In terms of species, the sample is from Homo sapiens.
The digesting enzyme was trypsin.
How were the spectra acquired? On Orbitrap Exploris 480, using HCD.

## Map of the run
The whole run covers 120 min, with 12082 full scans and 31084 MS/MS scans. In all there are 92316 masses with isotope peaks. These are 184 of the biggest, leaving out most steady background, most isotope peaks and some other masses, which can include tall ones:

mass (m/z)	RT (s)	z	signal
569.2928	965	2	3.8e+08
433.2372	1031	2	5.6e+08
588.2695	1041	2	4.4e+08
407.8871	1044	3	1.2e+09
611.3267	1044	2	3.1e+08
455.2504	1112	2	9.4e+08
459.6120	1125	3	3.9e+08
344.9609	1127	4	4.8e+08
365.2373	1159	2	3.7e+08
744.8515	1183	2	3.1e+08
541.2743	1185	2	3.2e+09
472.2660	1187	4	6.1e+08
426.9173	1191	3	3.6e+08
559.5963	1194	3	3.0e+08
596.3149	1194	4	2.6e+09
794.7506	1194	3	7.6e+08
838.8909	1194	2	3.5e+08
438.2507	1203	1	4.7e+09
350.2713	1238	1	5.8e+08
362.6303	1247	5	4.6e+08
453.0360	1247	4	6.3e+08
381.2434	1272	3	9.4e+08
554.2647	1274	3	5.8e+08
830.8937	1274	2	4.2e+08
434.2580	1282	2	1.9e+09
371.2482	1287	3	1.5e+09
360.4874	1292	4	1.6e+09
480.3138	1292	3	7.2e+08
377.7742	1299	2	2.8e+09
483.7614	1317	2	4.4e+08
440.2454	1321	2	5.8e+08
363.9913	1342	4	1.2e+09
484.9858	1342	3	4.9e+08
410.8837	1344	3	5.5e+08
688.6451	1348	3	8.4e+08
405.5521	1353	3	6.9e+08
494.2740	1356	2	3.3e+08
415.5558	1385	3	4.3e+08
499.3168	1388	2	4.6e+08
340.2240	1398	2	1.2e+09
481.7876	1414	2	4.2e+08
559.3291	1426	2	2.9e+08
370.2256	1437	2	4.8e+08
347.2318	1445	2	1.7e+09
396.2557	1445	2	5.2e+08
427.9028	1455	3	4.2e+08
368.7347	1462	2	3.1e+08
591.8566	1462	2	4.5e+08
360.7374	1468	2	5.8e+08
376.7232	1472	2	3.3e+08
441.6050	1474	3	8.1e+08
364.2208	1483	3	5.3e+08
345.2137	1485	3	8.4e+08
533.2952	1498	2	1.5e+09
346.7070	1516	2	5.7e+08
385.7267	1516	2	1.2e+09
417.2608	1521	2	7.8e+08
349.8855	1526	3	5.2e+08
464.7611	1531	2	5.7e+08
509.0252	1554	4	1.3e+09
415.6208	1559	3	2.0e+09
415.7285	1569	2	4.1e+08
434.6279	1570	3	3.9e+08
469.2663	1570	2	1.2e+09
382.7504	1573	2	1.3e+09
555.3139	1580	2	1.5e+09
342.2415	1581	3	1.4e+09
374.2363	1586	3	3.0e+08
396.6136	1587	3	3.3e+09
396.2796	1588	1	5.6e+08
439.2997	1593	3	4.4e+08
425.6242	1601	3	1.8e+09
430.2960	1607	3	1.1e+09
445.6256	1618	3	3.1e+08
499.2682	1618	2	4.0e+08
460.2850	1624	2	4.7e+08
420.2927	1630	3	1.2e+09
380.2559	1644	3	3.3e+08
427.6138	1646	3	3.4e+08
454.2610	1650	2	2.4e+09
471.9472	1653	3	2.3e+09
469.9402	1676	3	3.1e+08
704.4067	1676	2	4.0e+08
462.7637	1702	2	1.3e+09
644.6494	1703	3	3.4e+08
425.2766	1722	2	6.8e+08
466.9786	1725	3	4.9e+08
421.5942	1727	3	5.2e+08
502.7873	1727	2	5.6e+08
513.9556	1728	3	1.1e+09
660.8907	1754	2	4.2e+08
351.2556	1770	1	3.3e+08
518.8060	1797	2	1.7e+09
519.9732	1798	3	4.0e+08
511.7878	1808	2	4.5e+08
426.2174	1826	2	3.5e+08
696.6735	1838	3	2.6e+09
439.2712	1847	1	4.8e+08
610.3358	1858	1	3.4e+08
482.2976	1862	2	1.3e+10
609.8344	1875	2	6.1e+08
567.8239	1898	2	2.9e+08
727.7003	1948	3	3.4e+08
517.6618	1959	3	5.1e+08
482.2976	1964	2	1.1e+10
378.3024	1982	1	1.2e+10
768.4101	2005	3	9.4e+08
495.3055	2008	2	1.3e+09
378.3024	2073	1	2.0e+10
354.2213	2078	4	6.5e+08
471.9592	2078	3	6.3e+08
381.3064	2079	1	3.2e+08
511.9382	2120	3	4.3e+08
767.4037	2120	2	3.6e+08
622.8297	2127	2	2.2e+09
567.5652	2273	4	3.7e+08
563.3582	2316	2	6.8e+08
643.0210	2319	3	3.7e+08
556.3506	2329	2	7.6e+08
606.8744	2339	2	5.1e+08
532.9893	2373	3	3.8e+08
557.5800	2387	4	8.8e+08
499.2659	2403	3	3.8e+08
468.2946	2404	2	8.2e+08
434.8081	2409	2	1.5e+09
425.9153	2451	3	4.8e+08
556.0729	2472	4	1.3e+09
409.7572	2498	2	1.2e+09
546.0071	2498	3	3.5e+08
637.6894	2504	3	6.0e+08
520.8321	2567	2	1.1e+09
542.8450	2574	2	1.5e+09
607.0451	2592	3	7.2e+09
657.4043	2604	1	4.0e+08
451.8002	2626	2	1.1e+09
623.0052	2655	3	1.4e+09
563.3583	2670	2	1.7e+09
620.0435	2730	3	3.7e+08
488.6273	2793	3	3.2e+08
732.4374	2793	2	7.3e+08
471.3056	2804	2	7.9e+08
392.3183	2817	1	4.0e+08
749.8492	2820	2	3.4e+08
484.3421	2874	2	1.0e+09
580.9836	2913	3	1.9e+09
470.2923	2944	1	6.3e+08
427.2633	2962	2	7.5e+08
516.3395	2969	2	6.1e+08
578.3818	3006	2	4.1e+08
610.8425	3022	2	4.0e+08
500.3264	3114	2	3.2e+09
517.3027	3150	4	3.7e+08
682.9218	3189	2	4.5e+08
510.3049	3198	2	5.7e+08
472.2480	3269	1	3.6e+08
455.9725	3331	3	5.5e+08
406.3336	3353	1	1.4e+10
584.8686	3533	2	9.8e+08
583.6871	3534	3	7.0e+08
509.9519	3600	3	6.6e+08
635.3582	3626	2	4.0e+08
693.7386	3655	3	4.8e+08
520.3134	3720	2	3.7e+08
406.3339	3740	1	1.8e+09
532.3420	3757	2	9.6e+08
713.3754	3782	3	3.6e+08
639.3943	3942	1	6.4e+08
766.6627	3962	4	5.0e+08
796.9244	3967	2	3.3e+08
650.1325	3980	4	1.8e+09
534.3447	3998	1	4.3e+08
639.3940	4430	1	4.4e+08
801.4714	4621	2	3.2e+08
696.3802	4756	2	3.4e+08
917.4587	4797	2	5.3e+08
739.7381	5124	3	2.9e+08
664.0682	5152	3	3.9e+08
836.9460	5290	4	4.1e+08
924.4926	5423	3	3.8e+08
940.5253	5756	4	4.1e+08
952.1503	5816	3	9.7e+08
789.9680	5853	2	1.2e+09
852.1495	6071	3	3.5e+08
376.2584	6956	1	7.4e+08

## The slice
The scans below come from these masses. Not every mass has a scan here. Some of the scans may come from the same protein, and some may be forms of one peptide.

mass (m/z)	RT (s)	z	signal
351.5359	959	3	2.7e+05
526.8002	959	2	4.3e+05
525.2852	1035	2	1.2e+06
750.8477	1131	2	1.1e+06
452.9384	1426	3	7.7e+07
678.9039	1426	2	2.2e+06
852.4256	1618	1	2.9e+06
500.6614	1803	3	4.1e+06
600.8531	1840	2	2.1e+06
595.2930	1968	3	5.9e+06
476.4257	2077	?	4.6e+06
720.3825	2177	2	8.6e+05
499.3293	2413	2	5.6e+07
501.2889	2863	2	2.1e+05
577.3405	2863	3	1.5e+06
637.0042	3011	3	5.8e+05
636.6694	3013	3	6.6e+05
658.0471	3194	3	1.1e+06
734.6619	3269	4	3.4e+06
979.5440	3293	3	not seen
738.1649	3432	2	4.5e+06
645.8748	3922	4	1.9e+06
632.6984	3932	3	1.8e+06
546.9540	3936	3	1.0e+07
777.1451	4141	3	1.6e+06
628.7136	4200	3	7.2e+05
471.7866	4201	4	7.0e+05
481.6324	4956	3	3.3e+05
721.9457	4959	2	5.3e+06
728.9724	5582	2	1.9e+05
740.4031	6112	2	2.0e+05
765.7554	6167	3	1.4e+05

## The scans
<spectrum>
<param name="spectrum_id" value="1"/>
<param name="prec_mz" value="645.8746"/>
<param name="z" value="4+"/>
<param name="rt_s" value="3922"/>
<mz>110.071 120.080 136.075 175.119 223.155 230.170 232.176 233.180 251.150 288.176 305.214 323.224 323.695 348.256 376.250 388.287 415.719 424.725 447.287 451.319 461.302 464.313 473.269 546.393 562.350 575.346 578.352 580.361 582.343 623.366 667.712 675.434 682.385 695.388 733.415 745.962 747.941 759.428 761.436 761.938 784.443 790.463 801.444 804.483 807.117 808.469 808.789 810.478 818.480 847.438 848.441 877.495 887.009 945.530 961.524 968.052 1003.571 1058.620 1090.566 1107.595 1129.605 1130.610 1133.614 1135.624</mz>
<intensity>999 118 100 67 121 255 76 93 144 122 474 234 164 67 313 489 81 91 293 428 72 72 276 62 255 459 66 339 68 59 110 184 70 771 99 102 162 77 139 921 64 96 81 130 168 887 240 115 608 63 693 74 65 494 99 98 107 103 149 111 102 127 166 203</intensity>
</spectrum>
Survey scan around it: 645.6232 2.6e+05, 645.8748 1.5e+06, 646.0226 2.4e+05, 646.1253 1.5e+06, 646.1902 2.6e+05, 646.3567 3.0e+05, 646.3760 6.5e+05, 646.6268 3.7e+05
Shortlist:
#1 (+304.21)-AAQASDLEK(+304.21)IHLDEK(+304.21) 99%
Labelled peaks: 451.319 y1 | 580.361 y2 | 695.388 y3 | 808.469 y4 | 945.530 y5 | 473.269 y5^2+ | 1058.620 y6 | 745.962 y7^2+ | 810.478 y8^2+ | 578.352 y9^3+ | 968.052 y11^2+ | 1003.571 y12^2+ | 376.250 b1 | 447.287 b2 | 575.346 b3 | 733.415 b5 | 848.441 b6 | 961.524 b7 | 1090.566 b8 | 761.938 b9^2+ | 818.480 b10^2+ | 887.009 b11^2+ | 667.712 b13^3+ | 562.350 y2-H2O | 790.463 y4-H2O | 348.256 a1 | 223.155 IH-CO internal | 251.150 IH internal | 546.393 K(+304.21)I internal | 675.434 LEK(+304.21) internal | 110.071 immonium H | 305.214 cleaved tag

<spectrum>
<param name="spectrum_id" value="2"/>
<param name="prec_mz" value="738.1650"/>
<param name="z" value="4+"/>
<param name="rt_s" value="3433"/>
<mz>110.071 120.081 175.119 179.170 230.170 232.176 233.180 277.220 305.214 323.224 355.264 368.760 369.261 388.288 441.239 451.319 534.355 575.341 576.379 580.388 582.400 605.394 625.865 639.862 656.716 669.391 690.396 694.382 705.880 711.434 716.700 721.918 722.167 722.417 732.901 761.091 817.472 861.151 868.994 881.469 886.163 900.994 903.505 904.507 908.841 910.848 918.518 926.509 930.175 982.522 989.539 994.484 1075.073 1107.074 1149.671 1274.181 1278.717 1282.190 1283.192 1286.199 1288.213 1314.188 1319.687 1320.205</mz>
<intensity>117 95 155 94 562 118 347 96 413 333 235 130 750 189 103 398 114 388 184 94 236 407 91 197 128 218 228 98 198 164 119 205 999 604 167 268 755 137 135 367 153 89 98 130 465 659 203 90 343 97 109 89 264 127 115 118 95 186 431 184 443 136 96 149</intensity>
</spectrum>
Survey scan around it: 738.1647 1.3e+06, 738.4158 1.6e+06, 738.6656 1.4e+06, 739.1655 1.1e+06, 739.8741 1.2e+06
Shortlist: none found

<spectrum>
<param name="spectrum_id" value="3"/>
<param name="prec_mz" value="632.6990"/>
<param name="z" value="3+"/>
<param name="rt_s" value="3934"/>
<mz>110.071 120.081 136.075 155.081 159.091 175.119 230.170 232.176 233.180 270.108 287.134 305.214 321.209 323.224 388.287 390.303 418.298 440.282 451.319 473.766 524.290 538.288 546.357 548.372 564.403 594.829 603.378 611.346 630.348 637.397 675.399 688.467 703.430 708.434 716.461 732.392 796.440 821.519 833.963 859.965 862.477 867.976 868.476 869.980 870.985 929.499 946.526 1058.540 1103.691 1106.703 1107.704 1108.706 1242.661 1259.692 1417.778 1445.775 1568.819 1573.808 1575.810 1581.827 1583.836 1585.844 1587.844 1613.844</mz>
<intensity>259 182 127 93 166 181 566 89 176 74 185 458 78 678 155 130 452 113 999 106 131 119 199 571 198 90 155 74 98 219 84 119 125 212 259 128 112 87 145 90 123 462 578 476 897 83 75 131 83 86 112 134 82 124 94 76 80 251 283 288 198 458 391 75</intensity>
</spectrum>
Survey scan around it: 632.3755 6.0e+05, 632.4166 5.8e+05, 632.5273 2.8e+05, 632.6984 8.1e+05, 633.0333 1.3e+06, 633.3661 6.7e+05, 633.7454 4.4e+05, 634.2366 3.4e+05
Shortlist:
#1 (+304.21)-IQERDELAWK(+304.21) 99%
Labelled peaks: 451.319 y1 | 637.397 y2 | 708.434 y3 | 821.519 y4 | 611.346 y7^2+ | 418.298 b1 | 546.357 b2 | 675.399 b3 | 946.526 b5 | 473.766 b5^2+ | 538.288 b6^2+ | 594.829 b7^2+ | 1259.692 b8 | 630.348 b8^2+ | 1445.775 b9 | 524.290 y6-H2O^2+ | 929.499 b5-NH3 | 1058.540 b6-NH3 | 1242.661 b8-NH3 | 390.303 a1 | 1417.778 a9 | 159.091 immonium W | 305.214 cleaved tag

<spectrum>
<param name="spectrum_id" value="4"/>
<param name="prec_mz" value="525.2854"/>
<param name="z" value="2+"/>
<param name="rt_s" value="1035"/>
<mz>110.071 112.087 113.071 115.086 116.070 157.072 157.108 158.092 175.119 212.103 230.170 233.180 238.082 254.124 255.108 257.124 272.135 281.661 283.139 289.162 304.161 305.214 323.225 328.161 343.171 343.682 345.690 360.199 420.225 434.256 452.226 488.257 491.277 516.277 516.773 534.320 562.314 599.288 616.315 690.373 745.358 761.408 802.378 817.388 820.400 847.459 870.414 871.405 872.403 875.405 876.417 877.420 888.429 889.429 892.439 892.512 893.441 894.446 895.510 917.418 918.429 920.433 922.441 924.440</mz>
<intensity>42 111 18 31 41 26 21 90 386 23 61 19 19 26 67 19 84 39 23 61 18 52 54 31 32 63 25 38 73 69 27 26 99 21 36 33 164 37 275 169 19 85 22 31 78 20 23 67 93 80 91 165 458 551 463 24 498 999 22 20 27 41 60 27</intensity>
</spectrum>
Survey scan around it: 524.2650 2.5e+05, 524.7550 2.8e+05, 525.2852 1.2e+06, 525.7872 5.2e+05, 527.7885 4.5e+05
Shortlist:
#1 (+304.21)-EGAQANR 99%
Labelled peaks: 175.119 y1 | 289.162 y2 | 360.199 y3 | 488.257 y4 | 616.315 y6 | 434.256 b1 | 491.277 b2 | 562.314 b3 | 690.373 b4 | 761.408 b5 | 157.108 y1-H2O | 158.092 y1-NH3 | 272.135 y2-NH3 | 343.171 y3-NH3 | 599.288 y6-NH3 | 534.320 a3 | 516.277 prec-H2O^2+ | 516.773 prec-NH3^2+ | 257.124 GAQ internal | 328.161 GAQA internal | 112.087 immonium R-NH3 | 305.214 cleaved tag

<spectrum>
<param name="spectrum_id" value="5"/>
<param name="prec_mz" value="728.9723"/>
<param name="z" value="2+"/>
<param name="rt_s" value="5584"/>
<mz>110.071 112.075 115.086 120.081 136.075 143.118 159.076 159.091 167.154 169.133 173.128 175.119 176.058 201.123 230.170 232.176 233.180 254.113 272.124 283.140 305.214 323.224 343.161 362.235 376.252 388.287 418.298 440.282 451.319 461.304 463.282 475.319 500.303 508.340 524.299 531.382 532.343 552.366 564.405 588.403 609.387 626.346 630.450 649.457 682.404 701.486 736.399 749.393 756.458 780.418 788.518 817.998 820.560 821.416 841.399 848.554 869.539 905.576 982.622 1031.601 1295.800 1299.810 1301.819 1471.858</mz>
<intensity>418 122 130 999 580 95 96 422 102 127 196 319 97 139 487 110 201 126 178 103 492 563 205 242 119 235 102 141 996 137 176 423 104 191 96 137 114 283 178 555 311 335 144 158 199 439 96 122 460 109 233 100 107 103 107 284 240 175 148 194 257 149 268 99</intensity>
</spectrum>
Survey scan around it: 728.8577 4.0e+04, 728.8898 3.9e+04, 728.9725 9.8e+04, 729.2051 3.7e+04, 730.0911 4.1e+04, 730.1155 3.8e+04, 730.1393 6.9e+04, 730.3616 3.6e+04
Shortlist:
#1 (+304.21)-GILLFGTK(+304.21) 99%
Labelled peaks: 451.319 y1 | 552.366 y2 | 609.387 y3 | 756.458 y4 | 869.539 y5 | 982.622 y6 | 362.235 b1 | 475.319 b2 | 588.403 b3 | 701.486 b4 | 848.554 b5 | 905.576 b6 | 820.560 a5 | 120.081 immonium F | 305.214 cleaved tag

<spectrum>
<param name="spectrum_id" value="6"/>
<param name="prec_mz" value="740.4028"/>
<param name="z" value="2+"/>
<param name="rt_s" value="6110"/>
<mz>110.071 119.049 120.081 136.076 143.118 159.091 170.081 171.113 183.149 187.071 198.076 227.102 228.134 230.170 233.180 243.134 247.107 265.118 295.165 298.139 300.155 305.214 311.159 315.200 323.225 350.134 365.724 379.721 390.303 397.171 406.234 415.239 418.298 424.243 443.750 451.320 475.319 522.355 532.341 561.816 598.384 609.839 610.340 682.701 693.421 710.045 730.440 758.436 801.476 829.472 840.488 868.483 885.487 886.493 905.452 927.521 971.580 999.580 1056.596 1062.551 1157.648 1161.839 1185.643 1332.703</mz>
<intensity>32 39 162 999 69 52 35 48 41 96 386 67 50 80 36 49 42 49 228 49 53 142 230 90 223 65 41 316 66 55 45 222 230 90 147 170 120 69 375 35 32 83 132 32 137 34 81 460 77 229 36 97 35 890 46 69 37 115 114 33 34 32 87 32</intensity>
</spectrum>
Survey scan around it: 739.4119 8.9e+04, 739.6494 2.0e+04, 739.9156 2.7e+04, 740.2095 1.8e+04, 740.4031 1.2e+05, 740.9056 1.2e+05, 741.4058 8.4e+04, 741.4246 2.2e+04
Shortlist:
#1 (+304.21)-LGGPEAGLGEYL 99%
Labelled peaks: 295.165 y2 | 418.298 b1 | 475.319 b2 | 532.341 b3 | 758.436 b5 | 829.472 b6 | 886.493 b7 | 999.580 b8 | 1056.596 b9 | 1185.643 b10 | 868.483 b7-H2O | 390.303 a1 | 730.440 a5 | 801.476 a6 | 971.580 a8 | 1157.648 a10 | 143.118 GL-CO internal | 171.113 GL internal | 187.071 GE internal | 227.102 PE internal | 228.134 GLG internal | 298.139 PEA internal | 300.155 LGE internal | 350.134 GEY internal | 136.076 immonium Y | 305.214 cleaved tag

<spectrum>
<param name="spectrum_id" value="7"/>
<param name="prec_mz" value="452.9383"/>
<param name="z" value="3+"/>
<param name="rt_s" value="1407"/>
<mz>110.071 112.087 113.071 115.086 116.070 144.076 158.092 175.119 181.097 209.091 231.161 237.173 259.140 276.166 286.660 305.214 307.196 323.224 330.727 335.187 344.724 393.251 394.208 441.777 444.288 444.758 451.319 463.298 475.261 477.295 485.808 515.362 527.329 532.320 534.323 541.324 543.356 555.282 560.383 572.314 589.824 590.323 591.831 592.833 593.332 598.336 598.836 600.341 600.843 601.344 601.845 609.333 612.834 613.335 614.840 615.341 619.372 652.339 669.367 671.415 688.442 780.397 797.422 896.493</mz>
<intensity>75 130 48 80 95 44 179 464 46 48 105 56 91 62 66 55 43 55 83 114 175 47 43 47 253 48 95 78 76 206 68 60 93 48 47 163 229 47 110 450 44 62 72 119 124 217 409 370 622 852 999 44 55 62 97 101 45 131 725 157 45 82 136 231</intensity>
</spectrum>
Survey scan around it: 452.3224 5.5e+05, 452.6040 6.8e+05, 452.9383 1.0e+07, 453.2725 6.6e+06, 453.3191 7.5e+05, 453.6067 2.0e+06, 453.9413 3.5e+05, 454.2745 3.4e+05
Shortlist:
#1 (+304.21)-RVQPPAQTR 99%
Labelled peaks: 175.119 y1 | 276.166 y2 | 475.261 y4 | 572.314 y5 | 286.660 y5^2+ | 669.367 y6 | 335.187 y6^2+ | 797.422 y7 | 896.493 y8 | 231.161 b1^2+ | 560.383 b2 | 688.442 b3 | 344.724 b3^2+ | 393.251 b4^2+ | 441.777 b5^2+ | 477.295 b6^2+ | 541.324 b7^2+ | 158.092 y1-NH3 | 259.140 y2-NH3 | 555.282 y5-NH3 | 652.339 y6-NH3 | 780.397 y7-NH3 | 543.356 b2-NH3 | 671.415 b3-NH3 | 532.320 b7-H2O^2+ | 394.208 QPPA internal | 112.087 immonium R-NH3 | 305.214 cleaved tag

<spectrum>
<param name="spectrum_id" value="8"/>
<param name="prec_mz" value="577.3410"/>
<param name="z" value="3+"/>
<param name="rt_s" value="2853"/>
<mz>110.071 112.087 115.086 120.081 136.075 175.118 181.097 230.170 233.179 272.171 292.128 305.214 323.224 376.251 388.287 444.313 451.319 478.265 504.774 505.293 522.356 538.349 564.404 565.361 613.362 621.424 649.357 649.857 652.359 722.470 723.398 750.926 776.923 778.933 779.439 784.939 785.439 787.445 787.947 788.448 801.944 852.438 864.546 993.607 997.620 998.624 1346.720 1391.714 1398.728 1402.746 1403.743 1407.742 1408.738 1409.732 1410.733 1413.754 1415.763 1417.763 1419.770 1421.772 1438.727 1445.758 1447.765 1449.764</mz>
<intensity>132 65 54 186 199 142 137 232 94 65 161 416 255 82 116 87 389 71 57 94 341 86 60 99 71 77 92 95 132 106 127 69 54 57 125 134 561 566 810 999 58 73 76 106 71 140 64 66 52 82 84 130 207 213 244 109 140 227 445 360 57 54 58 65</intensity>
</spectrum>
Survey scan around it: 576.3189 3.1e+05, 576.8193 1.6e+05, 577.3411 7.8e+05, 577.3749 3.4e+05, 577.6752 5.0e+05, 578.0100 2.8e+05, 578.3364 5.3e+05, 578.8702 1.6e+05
Shortlist:
#1 (+304.21)-AEFAERTVAK(+304.21) 99%
Labelled peaks: 451.319 y1 | 522.356 y2 | 621.424 y3 | 722.470 y4 | 613.362 y8^2+ | 376.251 b1 | 505.293 b2 | 652.359 b3 | 723.398 b4 | 852.438 b5 | 504.774 b6^2+ | 112.087 immonium R-NH3 | 120.081 immonium F | 305.214 cleaved tag

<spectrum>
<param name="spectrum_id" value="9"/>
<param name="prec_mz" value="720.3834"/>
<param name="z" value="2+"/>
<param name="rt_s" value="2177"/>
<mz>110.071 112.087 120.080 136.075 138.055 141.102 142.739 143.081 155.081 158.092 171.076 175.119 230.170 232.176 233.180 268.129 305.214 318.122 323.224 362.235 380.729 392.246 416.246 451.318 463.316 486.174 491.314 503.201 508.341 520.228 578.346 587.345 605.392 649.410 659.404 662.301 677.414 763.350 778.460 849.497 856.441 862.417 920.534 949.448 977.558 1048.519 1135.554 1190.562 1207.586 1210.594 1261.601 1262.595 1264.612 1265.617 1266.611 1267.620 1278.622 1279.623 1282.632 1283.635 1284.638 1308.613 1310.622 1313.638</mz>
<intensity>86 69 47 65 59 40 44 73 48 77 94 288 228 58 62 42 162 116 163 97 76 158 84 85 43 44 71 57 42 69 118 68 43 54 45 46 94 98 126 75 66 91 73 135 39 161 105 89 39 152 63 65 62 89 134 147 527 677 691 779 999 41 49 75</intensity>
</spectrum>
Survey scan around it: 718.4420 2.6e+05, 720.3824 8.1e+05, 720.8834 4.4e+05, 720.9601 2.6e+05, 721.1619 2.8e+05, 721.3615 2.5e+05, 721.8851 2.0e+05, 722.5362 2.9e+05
Shortlist:
#1 (+304.21)-SVSVTAAGQC(+57.02)R 99%
Labelled peaks: 175.119 y1 | 520.228 y4 | 662.301 y6 | 763.350 y7 | 862.417 y8 | 949.448 y9 | 1048.519 y10 | 392.246 b1 | 491.314 b2 | 578.346 b3 | 677.414 b4 | 778.460 b5 | 849.497 b6 | 920.534 b7 | 977.558 b8 | 158.092 y1-NH3 | 318.122 y2-NH3 | 503.201 y4-NH3 | 659.404 b4-H2O | 463.316 a2 | 112.087 immonium R-NH3 | 305.214 cleaved tag

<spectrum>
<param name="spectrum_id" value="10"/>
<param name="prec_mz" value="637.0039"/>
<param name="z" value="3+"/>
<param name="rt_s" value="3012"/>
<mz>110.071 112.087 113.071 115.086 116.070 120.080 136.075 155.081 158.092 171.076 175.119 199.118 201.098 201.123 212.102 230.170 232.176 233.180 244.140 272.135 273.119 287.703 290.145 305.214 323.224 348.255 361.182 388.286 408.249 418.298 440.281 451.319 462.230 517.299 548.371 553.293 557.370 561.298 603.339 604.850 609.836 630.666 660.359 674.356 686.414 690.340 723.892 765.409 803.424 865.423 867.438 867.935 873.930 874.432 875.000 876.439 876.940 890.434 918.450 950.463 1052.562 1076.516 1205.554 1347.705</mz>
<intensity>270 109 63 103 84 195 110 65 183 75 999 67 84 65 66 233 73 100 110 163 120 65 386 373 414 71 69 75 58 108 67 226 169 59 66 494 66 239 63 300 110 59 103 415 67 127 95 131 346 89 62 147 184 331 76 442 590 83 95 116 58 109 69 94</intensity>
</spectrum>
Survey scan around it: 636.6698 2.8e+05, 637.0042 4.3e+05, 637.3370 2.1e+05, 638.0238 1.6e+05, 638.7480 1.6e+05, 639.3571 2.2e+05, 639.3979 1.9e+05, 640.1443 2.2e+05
Shortlist:
#1 (+304.21)-IREEGTDLEVTAN(+0.98)R with an M+1 precursor 90%
Labelled peaks: 175.119 y1 | 290.145 y2 | 361.182 y3 | 462.230 y4 | 561.298 y5 | 690.340 y6 | 803.424 y7 | 918.450 y8 | 1076.516 y10 | 1205.554 y11 | 418.298 b1 | 287.703 b2^2+ | 553.293 b7^2+ | 609.836 b8^2+ | 1347.705 b9 | 674.356 b9^2+ | 723.892 b10^2+ | 867.438 b13^2+ | 158.092 y1-NH3 | 272.135 y2-H2O | 273.119 y2-NH3 | 557.370 b2-NH3 | 686.414 b3-NH3 | 765.409 b11-H2O^2+ | 630.666 prec-H2O^3+ | 201.123 VT internal | 112.087 immonium R-NH3 | 305.214 cleaved tag | 867.935 b13^2+ 13C

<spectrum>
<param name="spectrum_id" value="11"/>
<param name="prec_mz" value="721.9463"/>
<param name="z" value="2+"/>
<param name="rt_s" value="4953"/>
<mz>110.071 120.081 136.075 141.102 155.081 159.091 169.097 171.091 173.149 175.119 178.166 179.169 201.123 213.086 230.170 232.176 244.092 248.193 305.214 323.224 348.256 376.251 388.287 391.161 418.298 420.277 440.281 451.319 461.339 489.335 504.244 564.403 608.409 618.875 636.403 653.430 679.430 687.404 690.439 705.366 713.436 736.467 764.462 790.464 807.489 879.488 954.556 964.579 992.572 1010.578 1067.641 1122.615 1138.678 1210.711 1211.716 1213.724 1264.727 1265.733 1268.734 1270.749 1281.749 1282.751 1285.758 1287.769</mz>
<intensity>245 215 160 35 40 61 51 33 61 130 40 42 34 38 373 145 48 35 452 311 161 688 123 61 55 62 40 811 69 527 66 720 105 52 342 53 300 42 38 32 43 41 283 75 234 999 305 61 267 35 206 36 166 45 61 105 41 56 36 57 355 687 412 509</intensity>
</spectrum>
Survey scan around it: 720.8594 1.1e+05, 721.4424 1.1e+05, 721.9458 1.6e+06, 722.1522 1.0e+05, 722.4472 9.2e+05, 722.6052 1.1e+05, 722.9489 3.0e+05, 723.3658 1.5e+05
Shortlist:
#1 (+304.21)-ALFQDIK(+304.21) 99%
Labelled peaks: 451.319 y1 | 564.403 y2 | 679.430 y3 | 807.489 y4 | 954.556 y5 | 1067.641 y6 | 376.251 b1 | 489.335 b2 | 636.403 b3 | 764.462 b4 | 879.488 b5 | 992.572 b6 | 790.464 y4-NH3 | 348.256 a1 | 461.339 a2 | 608.409 a3 | 736.467 a4 | 964.579 a6 | 713.436 prec-NH3^2+ | 244.092 QD internal | 391.161 FQD internal | 504.244 LFQD internal | 120.081 immonium F | 305.214 cleaved tag

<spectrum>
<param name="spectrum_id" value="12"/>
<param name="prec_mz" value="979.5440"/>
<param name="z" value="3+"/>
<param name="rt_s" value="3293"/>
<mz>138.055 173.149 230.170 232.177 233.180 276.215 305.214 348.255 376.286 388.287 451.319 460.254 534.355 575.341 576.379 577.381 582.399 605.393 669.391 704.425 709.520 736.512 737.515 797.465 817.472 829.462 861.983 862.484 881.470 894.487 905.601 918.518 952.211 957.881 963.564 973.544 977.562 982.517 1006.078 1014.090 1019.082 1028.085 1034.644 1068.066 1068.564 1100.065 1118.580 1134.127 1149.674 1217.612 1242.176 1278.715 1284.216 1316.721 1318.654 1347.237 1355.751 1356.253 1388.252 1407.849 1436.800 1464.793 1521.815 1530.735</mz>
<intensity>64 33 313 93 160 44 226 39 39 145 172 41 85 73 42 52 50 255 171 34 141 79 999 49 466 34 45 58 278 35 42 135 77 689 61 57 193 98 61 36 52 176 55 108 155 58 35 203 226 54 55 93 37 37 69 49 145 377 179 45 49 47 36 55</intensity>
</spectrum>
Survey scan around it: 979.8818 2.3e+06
Shortlist:
#1 (+304.21)-K(+304.21)PAEDEWGK(+304.21)TPDAM(+15.99)K(+304.21) with an M+1 precursor 99%
Labelled peaks: 451.319 y1 | 669.391 y3 | 881.470 y5 | 982.517 y6 | 829.462 y9^2+ | 1100.065 y14^2+ | 737.515 b1 | 905.601 b3 | 1034.644 b4 | 1149.674 b5 | 575.341 b5^2+ | 1278.715 b6 | 1464.793 b7 | 1521.815 b8 | 977.562 b9^2+ | 1028.085 b10^2+ | 1134.127 b12^2+ | 534.355 y2-CH4SO | 605.393 y3-CH4SO | 817.472 y5-CH4SO | 918.518 y6-CH4SO | 1407.849 y8-CH4SO | 797.465 y9-CH4SO^2+ | 1068.066 y14-CH4SO^2+ | 1019.082 b10-H2O^2+ | 709.520 a1 | 1436.800 a7 | 957.881 prec-CH4SO^3+ | 973.544 prec-NH3^3+ | 305.214 cleaved tag | 1068.564 y14-CH4SO^2+ 13C

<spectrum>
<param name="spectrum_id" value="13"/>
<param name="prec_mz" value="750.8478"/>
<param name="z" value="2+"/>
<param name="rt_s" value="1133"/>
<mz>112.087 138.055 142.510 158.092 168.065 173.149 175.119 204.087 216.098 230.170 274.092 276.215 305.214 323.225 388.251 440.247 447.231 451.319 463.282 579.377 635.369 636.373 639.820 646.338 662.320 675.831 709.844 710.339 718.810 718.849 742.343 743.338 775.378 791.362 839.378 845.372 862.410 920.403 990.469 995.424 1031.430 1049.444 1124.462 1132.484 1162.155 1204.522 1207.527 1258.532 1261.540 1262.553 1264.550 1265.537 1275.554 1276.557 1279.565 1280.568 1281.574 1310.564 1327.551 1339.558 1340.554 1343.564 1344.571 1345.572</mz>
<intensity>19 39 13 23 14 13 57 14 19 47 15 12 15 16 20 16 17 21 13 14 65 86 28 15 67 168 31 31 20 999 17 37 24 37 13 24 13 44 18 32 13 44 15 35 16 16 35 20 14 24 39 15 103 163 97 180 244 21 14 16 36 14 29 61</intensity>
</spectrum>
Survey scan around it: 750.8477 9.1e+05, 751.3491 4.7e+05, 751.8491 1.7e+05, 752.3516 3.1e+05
Shortlist:
#1 (+304.21)-M(+15.99)EEESQSQGR 90%
Labelled peaks: 175.119 y1 | 447.231 y4 | 662.320 y6 | 791.362 y7 | 920.403 y8 | 1049.444 y9 | 710.339 b3 | 839.378 b4 | 158.092 y1-NH3 | 1031.430 y9-H2O | 646.338 b3-CH4SO | 775.378 b4-CH4SO | 862.410 b5-CH4SO | 990.469 b6-CH4SO | 1124.462 b7-NH3 | 718.849 prec-CH4SO^2+ | 742.343 prec-NH3^2+ | 112.087 immonium R-NH3 | 305.214 cleaved tag

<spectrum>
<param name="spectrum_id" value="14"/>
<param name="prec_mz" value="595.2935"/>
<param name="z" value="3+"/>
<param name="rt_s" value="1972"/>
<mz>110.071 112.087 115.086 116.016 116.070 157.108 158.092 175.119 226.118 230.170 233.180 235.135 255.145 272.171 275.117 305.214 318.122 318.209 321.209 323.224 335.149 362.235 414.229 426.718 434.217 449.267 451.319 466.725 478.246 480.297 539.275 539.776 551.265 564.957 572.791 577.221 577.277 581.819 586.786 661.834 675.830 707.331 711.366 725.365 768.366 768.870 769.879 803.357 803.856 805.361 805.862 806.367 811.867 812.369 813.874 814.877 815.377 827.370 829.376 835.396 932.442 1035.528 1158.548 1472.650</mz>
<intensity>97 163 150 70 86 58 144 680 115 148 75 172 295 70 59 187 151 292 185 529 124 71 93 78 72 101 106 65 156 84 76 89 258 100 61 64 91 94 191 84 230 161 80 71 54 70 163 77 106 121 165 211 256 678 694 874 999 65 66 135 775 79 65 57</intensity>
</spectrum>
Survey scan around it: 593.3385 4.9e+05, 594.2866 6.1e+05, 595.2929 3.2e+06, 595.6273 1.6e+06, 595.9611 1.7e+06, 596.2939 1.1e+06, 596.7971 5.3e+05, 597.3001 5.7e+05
Shortlist:
#1 (+304.21)-GSC(+57.02)SRPQLC(+57.02)VC(+57.02)R 99%
Labelled peaks: 175.119 y1 | 335.149 y2 | 434.217 y3 | 707.331 y5 | 835.396 y6 | 932.442 y7 | 466.725 y7^2+ | 362.235 b1 | 449.267 b2 | 426.718 b5^2+ | 539.275 b7^2+ | 675.830 b9^2+ | 725.365 b10^2+ | 157.108 y1-H2O | 158.092 y1-NH3 | 318.122 y2-NH3 | 577.221 y4-NH3 | 1158.548 y9-NH3 | 112.087 immonium R-NH3 | 305.214 cleaved tag | 539.776 b7^2+ 13C

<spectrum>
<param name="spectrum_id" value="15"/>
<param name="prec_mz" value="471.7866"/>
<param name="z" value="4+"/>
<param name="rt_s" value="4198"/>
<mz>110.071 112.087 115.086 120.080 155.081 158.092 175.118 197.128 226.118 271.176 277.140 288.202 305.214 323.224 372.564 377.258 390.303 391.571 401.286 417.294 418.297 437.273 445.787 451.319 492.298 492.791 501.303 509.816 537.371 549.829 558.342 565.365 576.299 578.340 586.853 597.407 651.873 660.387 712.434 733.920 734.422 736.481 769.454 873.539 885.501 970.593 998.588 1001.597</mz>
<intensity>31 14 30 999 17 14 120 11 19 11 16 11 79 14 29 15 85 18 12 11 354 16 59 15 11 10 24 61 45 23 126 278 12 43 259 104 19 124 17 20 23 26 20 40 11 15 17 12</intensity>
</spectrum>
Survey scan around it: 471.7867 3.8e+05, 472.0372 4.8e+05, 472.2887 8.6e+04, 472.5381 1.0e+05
Shortlist:
#1 (+304.21)-LFFGPQHRPVILR 99%
Labelled peaks: 175.118 y1 | 288.202 y2 | 401.286 y3 | 597.407 y5 | 377.258 y6^2+ | 445.787 y7^2+ | 509.816 y8^2+ | 558.342 y9^2+ | 372.564 y9^3+ | 586.853 y10^2+ | 391.571 y10^3+ | 660.387 y11^2+ | 733.920 y12^2+ | 418.297 b1 | 565.365 b2 | 712.434 b3 | 769.454 b4 | 158.092 y1-NH3 | 271.176 y2-NH3 | 736.481 y6-NH3 | 873.539 y7-NH3 | 437.273 y7-NH3^2+ | 1001.597 y8-NH3 | 501.303 y8-NH3^2+ | 549.829 y9-NH3^2+ | 578.340 y10-NH3^2+ | 651.873 y11-NH3^2+ | 390.303 a1 | 537.371 a2 | 155.081 GP internal | 197.128 PV internal | 226.118 PQ internal | 110.071 immonium H | 112.087 immonium R-NH3 | 120.080 immonium F | 305.214 cleaved tag | 734.422 y12^2+ 13C

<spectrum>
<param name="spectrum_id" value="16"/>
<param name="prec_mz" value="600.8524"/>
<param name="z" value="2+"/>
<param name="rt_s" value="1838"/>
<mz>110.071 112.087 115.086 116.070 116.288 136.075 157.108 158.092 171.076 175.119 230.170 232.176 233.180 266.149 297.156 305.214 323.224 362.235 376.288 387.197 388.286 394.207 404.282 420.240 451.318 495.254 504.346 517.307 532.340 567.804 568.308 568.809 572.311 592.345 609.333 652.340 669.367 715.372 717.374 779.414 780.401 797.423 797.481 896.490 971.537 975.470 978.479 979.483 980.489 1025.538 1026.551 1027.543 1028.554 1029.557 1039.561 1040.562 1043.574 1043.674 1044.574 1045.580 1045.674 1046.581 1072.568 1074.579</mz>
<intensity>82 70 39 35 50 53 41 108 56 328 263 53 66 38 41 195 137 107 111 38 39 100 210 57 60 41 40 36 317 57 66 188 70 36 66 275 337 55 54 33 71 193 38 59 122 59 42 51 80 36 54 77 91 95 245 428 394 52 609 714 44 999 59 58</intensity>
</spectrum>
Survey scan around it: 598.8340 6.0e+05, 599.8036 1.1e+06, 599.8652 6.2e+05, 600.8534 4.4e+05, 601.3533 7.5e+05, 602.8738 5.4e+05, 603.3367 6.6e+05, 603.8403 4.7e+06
Relative to scan 7, the neutral mass is about 156.10 Da lighter. Shared peaks include scan 7's y1, y5, y6 and y7. Moved by the same mass: that scan's b2 to 404.282 (b1 here), b3 to 532.340 (b2 here).
Shortlist:
#1 (+304.21)-VQPPAQTR 98%
Labelled peaks: 175.119 y1 | 572.311 y5 | 669.367 y6 | 797.423 y7 | 404.282 b1 | 532.340 b2 | 797.481 b5 | 157.108 y1-H2O | 158.092 y1-NH3 | 387.197 y3-NH3 | 652.340 y6-NH3 | 779.414 y7-H2O | 780.401 y7-NH3 | 376.288 a1 | 504.346 a2 | 592.345 prec-NH3^2+ | 266.149 PPA internal | 297.156 PAQ internal | 394.207 QPPA internal | 495.254 PPAQT internal | 112.087 immonium R-NH3 | 305.214 cleaved tag

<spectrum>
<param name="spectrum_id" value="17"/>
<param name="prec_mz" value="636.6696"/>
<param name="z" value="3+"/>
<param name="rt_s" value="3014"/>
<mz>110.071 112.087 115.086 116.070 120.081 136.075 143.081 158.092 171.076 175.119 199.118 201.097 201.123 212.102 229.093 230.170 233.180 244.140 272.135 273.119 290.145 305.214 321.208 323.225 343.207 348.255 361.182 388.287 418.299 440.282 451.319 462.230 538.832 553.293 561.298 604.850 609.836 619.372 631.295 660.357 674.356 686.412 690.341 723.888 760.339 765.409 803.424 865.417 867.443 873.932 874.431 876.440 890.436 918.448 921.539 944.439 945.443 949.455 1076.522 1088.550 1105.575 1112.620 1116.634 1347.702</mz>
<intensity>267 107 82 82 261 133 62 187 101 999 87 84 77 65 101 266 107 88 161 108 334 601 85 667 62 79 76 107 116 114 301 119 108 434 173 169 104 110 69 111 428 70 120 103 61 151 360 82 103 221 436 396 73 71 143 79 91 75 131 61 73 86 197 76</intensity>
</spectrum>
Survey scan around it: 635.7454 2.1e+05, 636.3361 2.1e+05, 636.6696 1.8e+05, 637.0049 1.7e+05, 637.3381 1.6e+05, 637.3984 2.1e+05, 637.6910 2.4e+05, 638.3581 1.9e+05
Shortlist:
#1 (+304.21)-IREEGTDLEVTAN(+0.98)R 99%
Labelled peaks: 175.119 y1 | 290.145 y2 | 361.182 y3 | 462.230 y4 | 561.298 y5 | 690.341 y6 | 803.424 y7 | 918.448 y8 | 1076.522 y10 | 418.299 b1 | 1105.575 b7 | 553.293 b7^2+ | 609.836 b8^2+ | 1347.702 b9 | 674.356 b9^2+ | 723.888 b10^2+ | 867.443 b13^2+ | 158.092 y1-NH3 | 272.135 y2-H2O | 273.119 y2-NH3 | 686.412 b3-NH3 | 1088.550 b7-NH3 | 765.409 b11-H2O^2+ | 112.087 immonium R-NH3 | 305.214 cleaved tag

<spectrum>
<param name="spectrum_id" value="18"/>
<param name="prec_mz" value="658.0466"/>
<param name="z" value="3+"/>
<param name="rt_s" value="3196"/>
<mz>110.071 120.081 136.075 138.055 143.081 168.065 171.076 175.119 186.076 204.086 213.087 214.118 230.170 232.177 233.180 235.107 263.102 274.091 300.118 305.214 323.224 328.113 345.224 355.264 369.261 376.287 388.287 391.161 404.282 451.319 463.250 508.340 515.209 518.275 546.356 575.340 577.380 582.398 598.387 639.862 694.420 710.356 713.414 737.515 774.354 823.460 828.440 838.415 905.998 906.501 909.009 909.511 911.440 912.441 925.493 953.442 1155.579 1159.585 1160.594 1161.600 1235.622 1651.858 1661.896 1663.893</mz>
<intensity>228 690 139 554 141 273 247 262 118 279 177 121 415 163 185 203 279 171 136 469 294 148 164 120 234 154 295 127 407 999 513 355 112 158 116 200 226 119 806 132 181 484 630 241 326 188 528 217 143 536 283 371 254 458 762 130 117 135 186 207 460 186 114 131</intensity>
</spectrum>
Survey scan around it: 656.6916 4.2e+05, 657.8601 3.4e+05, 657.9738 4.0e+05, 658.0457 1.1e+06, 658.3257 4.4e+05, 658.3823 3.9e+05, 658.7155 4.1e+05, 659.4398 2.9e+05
Shortlist:
#1 (+304.21)-K(+304.21)PAEDEWGK(+304.21) 99%
Labelled peaks: 451.319 y1 | 508.340 y2 | 694.420 y3 | 823.460 y4 | 1235.622 y8 | 737.515 b1 | 369.261 b1^2+ | 575.340 b5^2+ | 639.862 b6^2+ | 305.214 cleaved tag

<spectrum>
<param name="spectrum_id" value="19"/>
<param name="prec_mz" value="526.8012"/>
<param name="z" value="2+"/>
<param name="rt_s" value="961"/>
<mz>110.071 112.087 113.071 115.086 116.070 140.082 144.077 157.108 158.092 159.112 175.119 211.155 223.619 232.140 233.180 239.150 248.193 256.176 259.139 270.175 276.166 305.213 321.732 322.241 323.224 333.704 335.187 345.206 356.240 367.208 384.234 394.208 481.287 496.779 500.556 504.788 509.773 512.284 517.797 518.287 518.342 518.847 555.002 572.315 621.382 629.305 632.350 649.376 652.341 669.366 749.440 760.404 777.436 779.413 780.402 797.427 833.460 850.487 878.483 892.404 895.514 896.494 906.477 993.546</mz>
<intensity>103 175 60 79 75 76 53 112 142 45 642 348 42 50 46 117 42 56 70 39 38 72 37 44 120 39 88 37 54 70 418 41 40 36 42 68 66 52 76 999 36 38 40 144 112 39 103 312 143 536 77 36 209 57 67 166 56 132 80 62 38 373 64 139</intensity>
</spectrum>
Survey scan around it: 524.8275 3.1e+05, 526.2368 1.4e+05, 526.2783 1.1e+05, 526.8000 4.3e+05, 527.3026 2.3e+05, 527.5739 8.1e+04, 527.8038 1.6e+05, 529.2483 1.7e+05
Against scan 7, this peptide measures about 304.21 Da lighter. Recurring here: scan 7's y1, y2, y5, y6, y6^2+, y7 and y8. Shifted by that mass: that scan's b2 to 256.176, b3 to 384.234.
Shortlist:
#1 RVQPPAQTR 99%
Labelled peaks: 175.119 y1 | 276.166 y2 | 572.315 y5 | 669.366 y6 | 335.187 y6^2+ | 797.427 y7 | 896.494 y8 | 256.176 b2 | 384.234 b3 | 481.287 b4 | 649.376 b6 | 777.436 b7 | 878.483 b8 | 157.108 y1-H2O | 158.092 y1-NH3 | 259.139 y2-NH3 | 652.341 y6-NH3 | 779.413 y7-H2O | 780.402 y7-NH3 | 239.150 b2-NH3 | 367.208 b3-NH3 | 232.140 b4-H2O^2+ | 632.350 b6-NH3 | 760.404 b7-NH3 | 356.240 a3 | 621.382 a6 | 749.440 a7 | 850.487 a8 | 517.797 prec-H2O^2+ | 518.287 prec-NH3^2+ | 394.208 QPPA internal | 112.087 immonium R-NH3

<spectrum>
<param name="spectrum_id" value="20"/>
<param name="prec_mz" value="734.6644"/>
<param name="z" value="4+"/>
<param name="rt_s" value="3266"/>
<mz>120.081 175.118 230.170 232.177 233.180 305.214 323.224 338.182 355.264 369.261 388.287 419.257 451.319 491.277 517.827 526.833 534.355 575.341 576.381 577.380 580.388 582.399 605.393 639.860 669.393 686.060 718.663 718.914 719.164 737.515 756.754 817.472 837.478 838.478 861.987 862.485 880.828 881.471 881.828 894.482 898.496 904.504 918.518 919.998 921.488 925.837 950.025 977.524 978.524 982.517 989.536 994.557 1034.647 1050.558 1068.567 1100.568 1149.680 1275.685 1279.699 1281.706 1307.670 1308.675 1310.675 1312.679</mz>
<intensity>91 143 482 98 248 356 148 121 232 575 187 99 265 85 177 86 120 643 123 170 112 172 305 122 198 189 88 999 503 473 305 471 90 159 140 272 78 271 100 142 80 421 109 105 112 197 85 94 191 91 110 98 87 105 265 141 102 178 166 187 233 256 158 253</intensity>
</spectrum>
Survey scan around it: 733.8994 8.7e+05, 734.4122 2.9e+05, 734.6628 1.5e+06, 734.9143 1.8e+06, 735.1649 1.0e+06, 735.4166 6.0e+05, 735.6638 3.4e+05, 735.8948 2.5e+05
Compared with scan 18, this peptide measures about 963.51 Da heavier. Shared peaks include scan 18's b1, b1^2+, b5^2+, b6^2+ and y1.
Shortlist:
#1 (+304.21)-K(+304.21)PAEDEWGK(+304.21)TPDAM(+15.99)K(+304.21) 99%
Labelled peaks: 451.319 y1 | 669.393 y3 | 881.471 y5 | 982.517 y6 | 737.515 b1 | 369.261 b1^2+ | 1034.647 b4 | 517.827 b4^2+ | 1149.680 b5 | 575.341 b5^2+ | 639.860 b6^2+ | 534.355 y2-CH4SO | 605.393 y3-CH4SO | 817.472 y5-CH4SO | 918.518 y6-CH4SO | 718.663 prec-CH4SO^4+ | 305.214 cleaved tag

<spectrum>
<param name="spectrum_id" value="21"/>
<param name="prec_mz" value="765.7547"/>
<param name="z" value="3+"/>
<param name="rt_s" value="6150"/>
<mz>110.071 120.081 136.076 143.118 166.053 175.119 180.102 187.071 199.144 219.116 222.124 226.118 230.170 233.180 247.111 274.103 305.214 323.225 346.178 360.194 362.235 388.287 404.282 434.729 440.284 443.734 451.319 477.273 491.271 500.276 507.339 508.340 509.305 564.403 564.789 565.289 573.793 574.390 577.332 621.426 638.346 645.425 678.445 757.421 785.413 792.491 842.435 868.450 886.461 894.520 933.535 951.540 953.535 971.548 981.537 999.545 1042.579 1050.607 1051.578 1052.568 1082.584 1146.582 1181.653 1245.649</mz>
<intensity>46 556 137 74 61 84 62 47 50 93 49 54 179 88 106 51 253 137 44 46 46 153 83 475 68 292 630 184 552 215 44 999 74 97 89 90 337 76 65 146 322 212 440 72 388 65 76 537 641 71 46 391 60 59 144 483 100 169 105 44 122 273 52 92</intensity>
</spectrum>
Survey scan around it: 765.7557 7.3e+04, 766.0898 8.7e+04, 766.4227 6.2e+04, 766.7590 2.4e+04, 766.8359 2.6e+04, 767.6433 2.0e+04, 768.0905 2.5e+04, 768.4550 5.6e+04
Shortlist:
#1 (+304.21)-GFEFTLM(+15.99)VVGESGLGK(+304.21) 99%
Labelled peaks: 451.319 y1 | 508.340 y2 | 621.426 y3 | 678.445 y4 | 894.520 y6 | 951.540 y7 | 1050.607 y8 | 362.235 b1 | 509.305 b2 | 638.346 b3 | 785.413 b4 | 886.461 b5 | 999.545 b6 | 1146.582 b7 | 1245.649 b8 | 933.535 y7-H2O | 868.450 b5-H2O | 981.537 b6-H2O | 1082.584 b7-CH4SO | 1181.653 b8-CH4SO | 757.421 a4 | 971.548 a6 | 187.071 GE internal | 199.144 VV internal | 219.116 M(+15.99)V-CO internal | 247.111 M(+15.99)V internal | 274.103 GES internal | 346.178 M(+15.99)VV internal | 360.194 LM(+15.99)V internal | 120.081 immonium F | 305.214 cleaved tag

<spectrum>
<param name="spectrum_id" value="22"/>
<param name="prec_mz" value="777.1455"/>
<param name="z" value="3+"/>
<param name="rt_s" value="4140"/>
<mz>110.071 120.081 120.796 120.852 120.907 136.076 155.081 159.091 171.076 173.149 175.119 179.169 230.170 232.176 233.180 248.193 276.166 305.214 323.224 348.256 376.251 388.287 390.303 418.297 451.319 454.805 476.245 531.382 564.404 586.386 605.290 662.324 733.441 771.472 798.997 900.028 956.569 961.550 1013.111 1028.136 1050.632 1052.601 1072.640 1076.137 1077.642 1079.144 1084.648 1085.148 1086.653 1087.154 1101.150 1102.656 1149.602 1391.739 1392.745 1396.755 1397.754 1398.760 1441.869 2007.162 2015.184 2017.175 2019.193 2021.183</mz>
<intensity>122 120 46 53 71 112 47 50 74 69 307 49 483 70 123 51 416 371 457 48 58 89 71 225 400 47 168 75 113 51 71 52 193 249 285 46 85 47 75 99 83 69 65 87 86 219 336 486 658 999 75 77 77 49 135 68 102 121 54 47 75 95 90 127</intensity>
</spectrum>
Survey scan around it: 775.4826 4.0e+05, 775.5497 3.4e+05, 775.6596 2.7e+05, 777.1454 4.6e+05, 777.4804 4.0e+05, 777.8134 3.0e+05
Shortlist:
#1 (+304.21)-LLSDK(+304.21)LK(+304.21)E(+14.02)AETR 65%
#2 other 35%
Labelled peaks: 175.119 y1 | 276.166 y2 | 476.245 y4 | 798.997 y8^2+ | 900.028 y10^2+ | 956.569 y11^2+ | 418.297 b1 | 531.382 b2 | 733.441 b4 | 390.303 a1 | 771.472 prec-NH3^3+ | 305.214 cleaved tag

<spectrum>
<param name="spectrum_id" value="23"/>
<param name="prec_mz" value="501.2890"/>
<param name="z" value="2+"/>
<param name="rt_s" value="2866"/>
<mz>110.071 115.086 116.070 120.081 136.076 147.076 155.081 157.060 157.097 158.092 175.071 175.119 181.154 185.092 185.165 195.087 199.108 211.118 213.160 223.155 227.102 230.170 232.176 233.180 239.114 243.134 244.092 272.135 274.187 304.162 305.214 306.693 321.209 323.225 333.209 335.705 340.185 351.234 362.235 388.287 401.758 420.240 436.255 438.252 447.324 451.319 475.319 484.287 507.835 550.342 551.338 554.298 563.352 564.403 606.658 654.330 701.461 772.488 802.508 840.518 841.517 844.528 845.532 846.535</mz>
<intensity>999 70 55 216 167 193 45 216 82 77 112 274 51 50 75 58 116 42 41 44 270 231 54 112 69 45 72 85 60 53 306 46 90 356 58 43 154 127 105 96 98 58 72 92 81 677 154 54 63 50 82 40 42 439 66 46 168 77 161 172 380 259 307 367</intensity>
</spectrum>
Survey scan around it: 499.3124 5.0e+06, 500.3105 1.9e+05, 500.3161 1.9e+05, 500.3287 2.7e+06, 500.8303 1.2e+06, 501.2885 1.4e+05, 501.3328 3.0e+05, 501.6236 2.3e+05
Shortlist: none found

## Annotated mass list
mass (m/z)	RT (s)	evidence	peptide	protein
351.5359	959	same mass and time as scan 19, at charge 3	RVQPPAQTR	LTBP2
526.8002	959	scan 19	RVQPPAQTR	LTBP2
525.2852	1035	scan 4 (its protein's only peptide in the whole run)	(+304.21)-EGAQANR	MCCC1 (rests on one peptide)
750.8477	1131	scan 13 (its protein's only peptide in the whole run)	(+304.21)-M(+15.99)EEESQSQGR	SMC1A (rests on one peptide)
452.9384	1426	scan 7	(+304.21)-RVQPPAQTR	LTBP2
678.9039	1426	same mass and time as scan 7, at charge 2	(+304.21)-RVQPPAQTR	LTBP2
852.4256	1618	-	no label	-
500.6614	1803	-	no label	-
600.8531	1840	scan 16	(+304.21)-VQPPAQTR	LTBP2
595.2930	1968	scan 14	(+304.21)-GSC(+57.02)SRPQLC(+57.02)VC(+57.02)R	LTBP2
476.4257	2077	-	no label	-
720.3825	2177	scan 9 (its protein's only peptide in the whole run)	(+304.21)-SVSVTAAGQC(+57.02)R	HIP1 (rests on one peptide)
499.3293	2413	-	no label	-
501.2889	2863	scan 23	no label	-
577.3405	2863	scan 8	(+304.21)-AEFAERTVAK(+304.21)	TPM4
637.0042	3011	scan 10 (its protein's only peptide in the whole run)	(+304.21)-IREEGTDLEVTAN(+0.98)R with an M+1 precursor	PZP (rests on one peptide)
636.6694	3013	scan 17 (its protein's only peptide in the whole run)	(+304.21)-IREEGTDLEVTAN(+0.98)R	PZP (rests on one peptide)
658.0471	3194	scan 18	(+304.21)-K(+304.21)PAEDEWGK(+304.21)	FTL
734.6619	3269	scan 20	(+304.21)-K(+304.21)PAEDEWGK(+304.21)TPDAM(+15.99)K(+304.21)	FTL
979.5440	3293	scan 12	(+304.21)-K(+304.21)PAEDEWGK(+304.21)TPDAM(+15.99)K(+304.21) with an M+1 precursor	FTL
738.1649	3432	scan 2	no label	-
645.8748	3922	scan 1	(+304.21)-AAQASDLEK(+304.21)IHLDEK(+304.21)	TALDO1
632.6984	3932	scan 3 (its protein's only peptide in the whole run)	(+304.21)-IQERDELAWK(+304.21)	LRPAP1 (rests on one peptide)
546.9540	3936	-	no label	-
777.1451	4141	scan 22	(+304.21)-LLSDK(+304.21)LK(+304.21)E(+14.02)AETR (uncertain)	TPM4, if the peptide is right
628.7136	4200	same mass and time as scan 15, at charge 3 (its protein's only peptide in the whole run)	(+304.21)-LFFGPQHRPVILR	FERMT3 (rests on one peptide)
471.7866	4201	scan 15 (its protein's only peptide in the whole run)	(+304.21)-LFFGPQHRPVILR	FERMT3 (rests on one peptide)
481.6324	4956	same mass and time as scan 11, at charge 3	(+304.21)-ALFQDIK(+304.21)	FTL
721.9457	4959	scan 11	(+304.21)-ALFQDIK(+304.21)	FTL
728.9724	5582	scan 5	(+304.21)-GILLFGTK(+304.21)	ACADVL
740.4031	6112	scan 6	(+304.21)-LGGPEAGLGEYL	FTL
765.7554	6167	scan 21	(+304.21)-GFEFTLM(+15.99)VVGESGLGK(+304.21)	SEPTIN7 (or a close relative)

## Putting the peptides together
- Scans 6, 11, 12, 18 and 20: 4 peptides of Ferritin light chain (FTL, P02792). These scans cover residues 77-98 and 155-166 of its 175 residues.
- Scans 7, 14, 16 and 19: 3 peptides of Latent-transforming growth factor beta-binding protein 2 (LTBP2, Q14767). These scans cover residues 114-122 and 199-210 of its 1821 residues.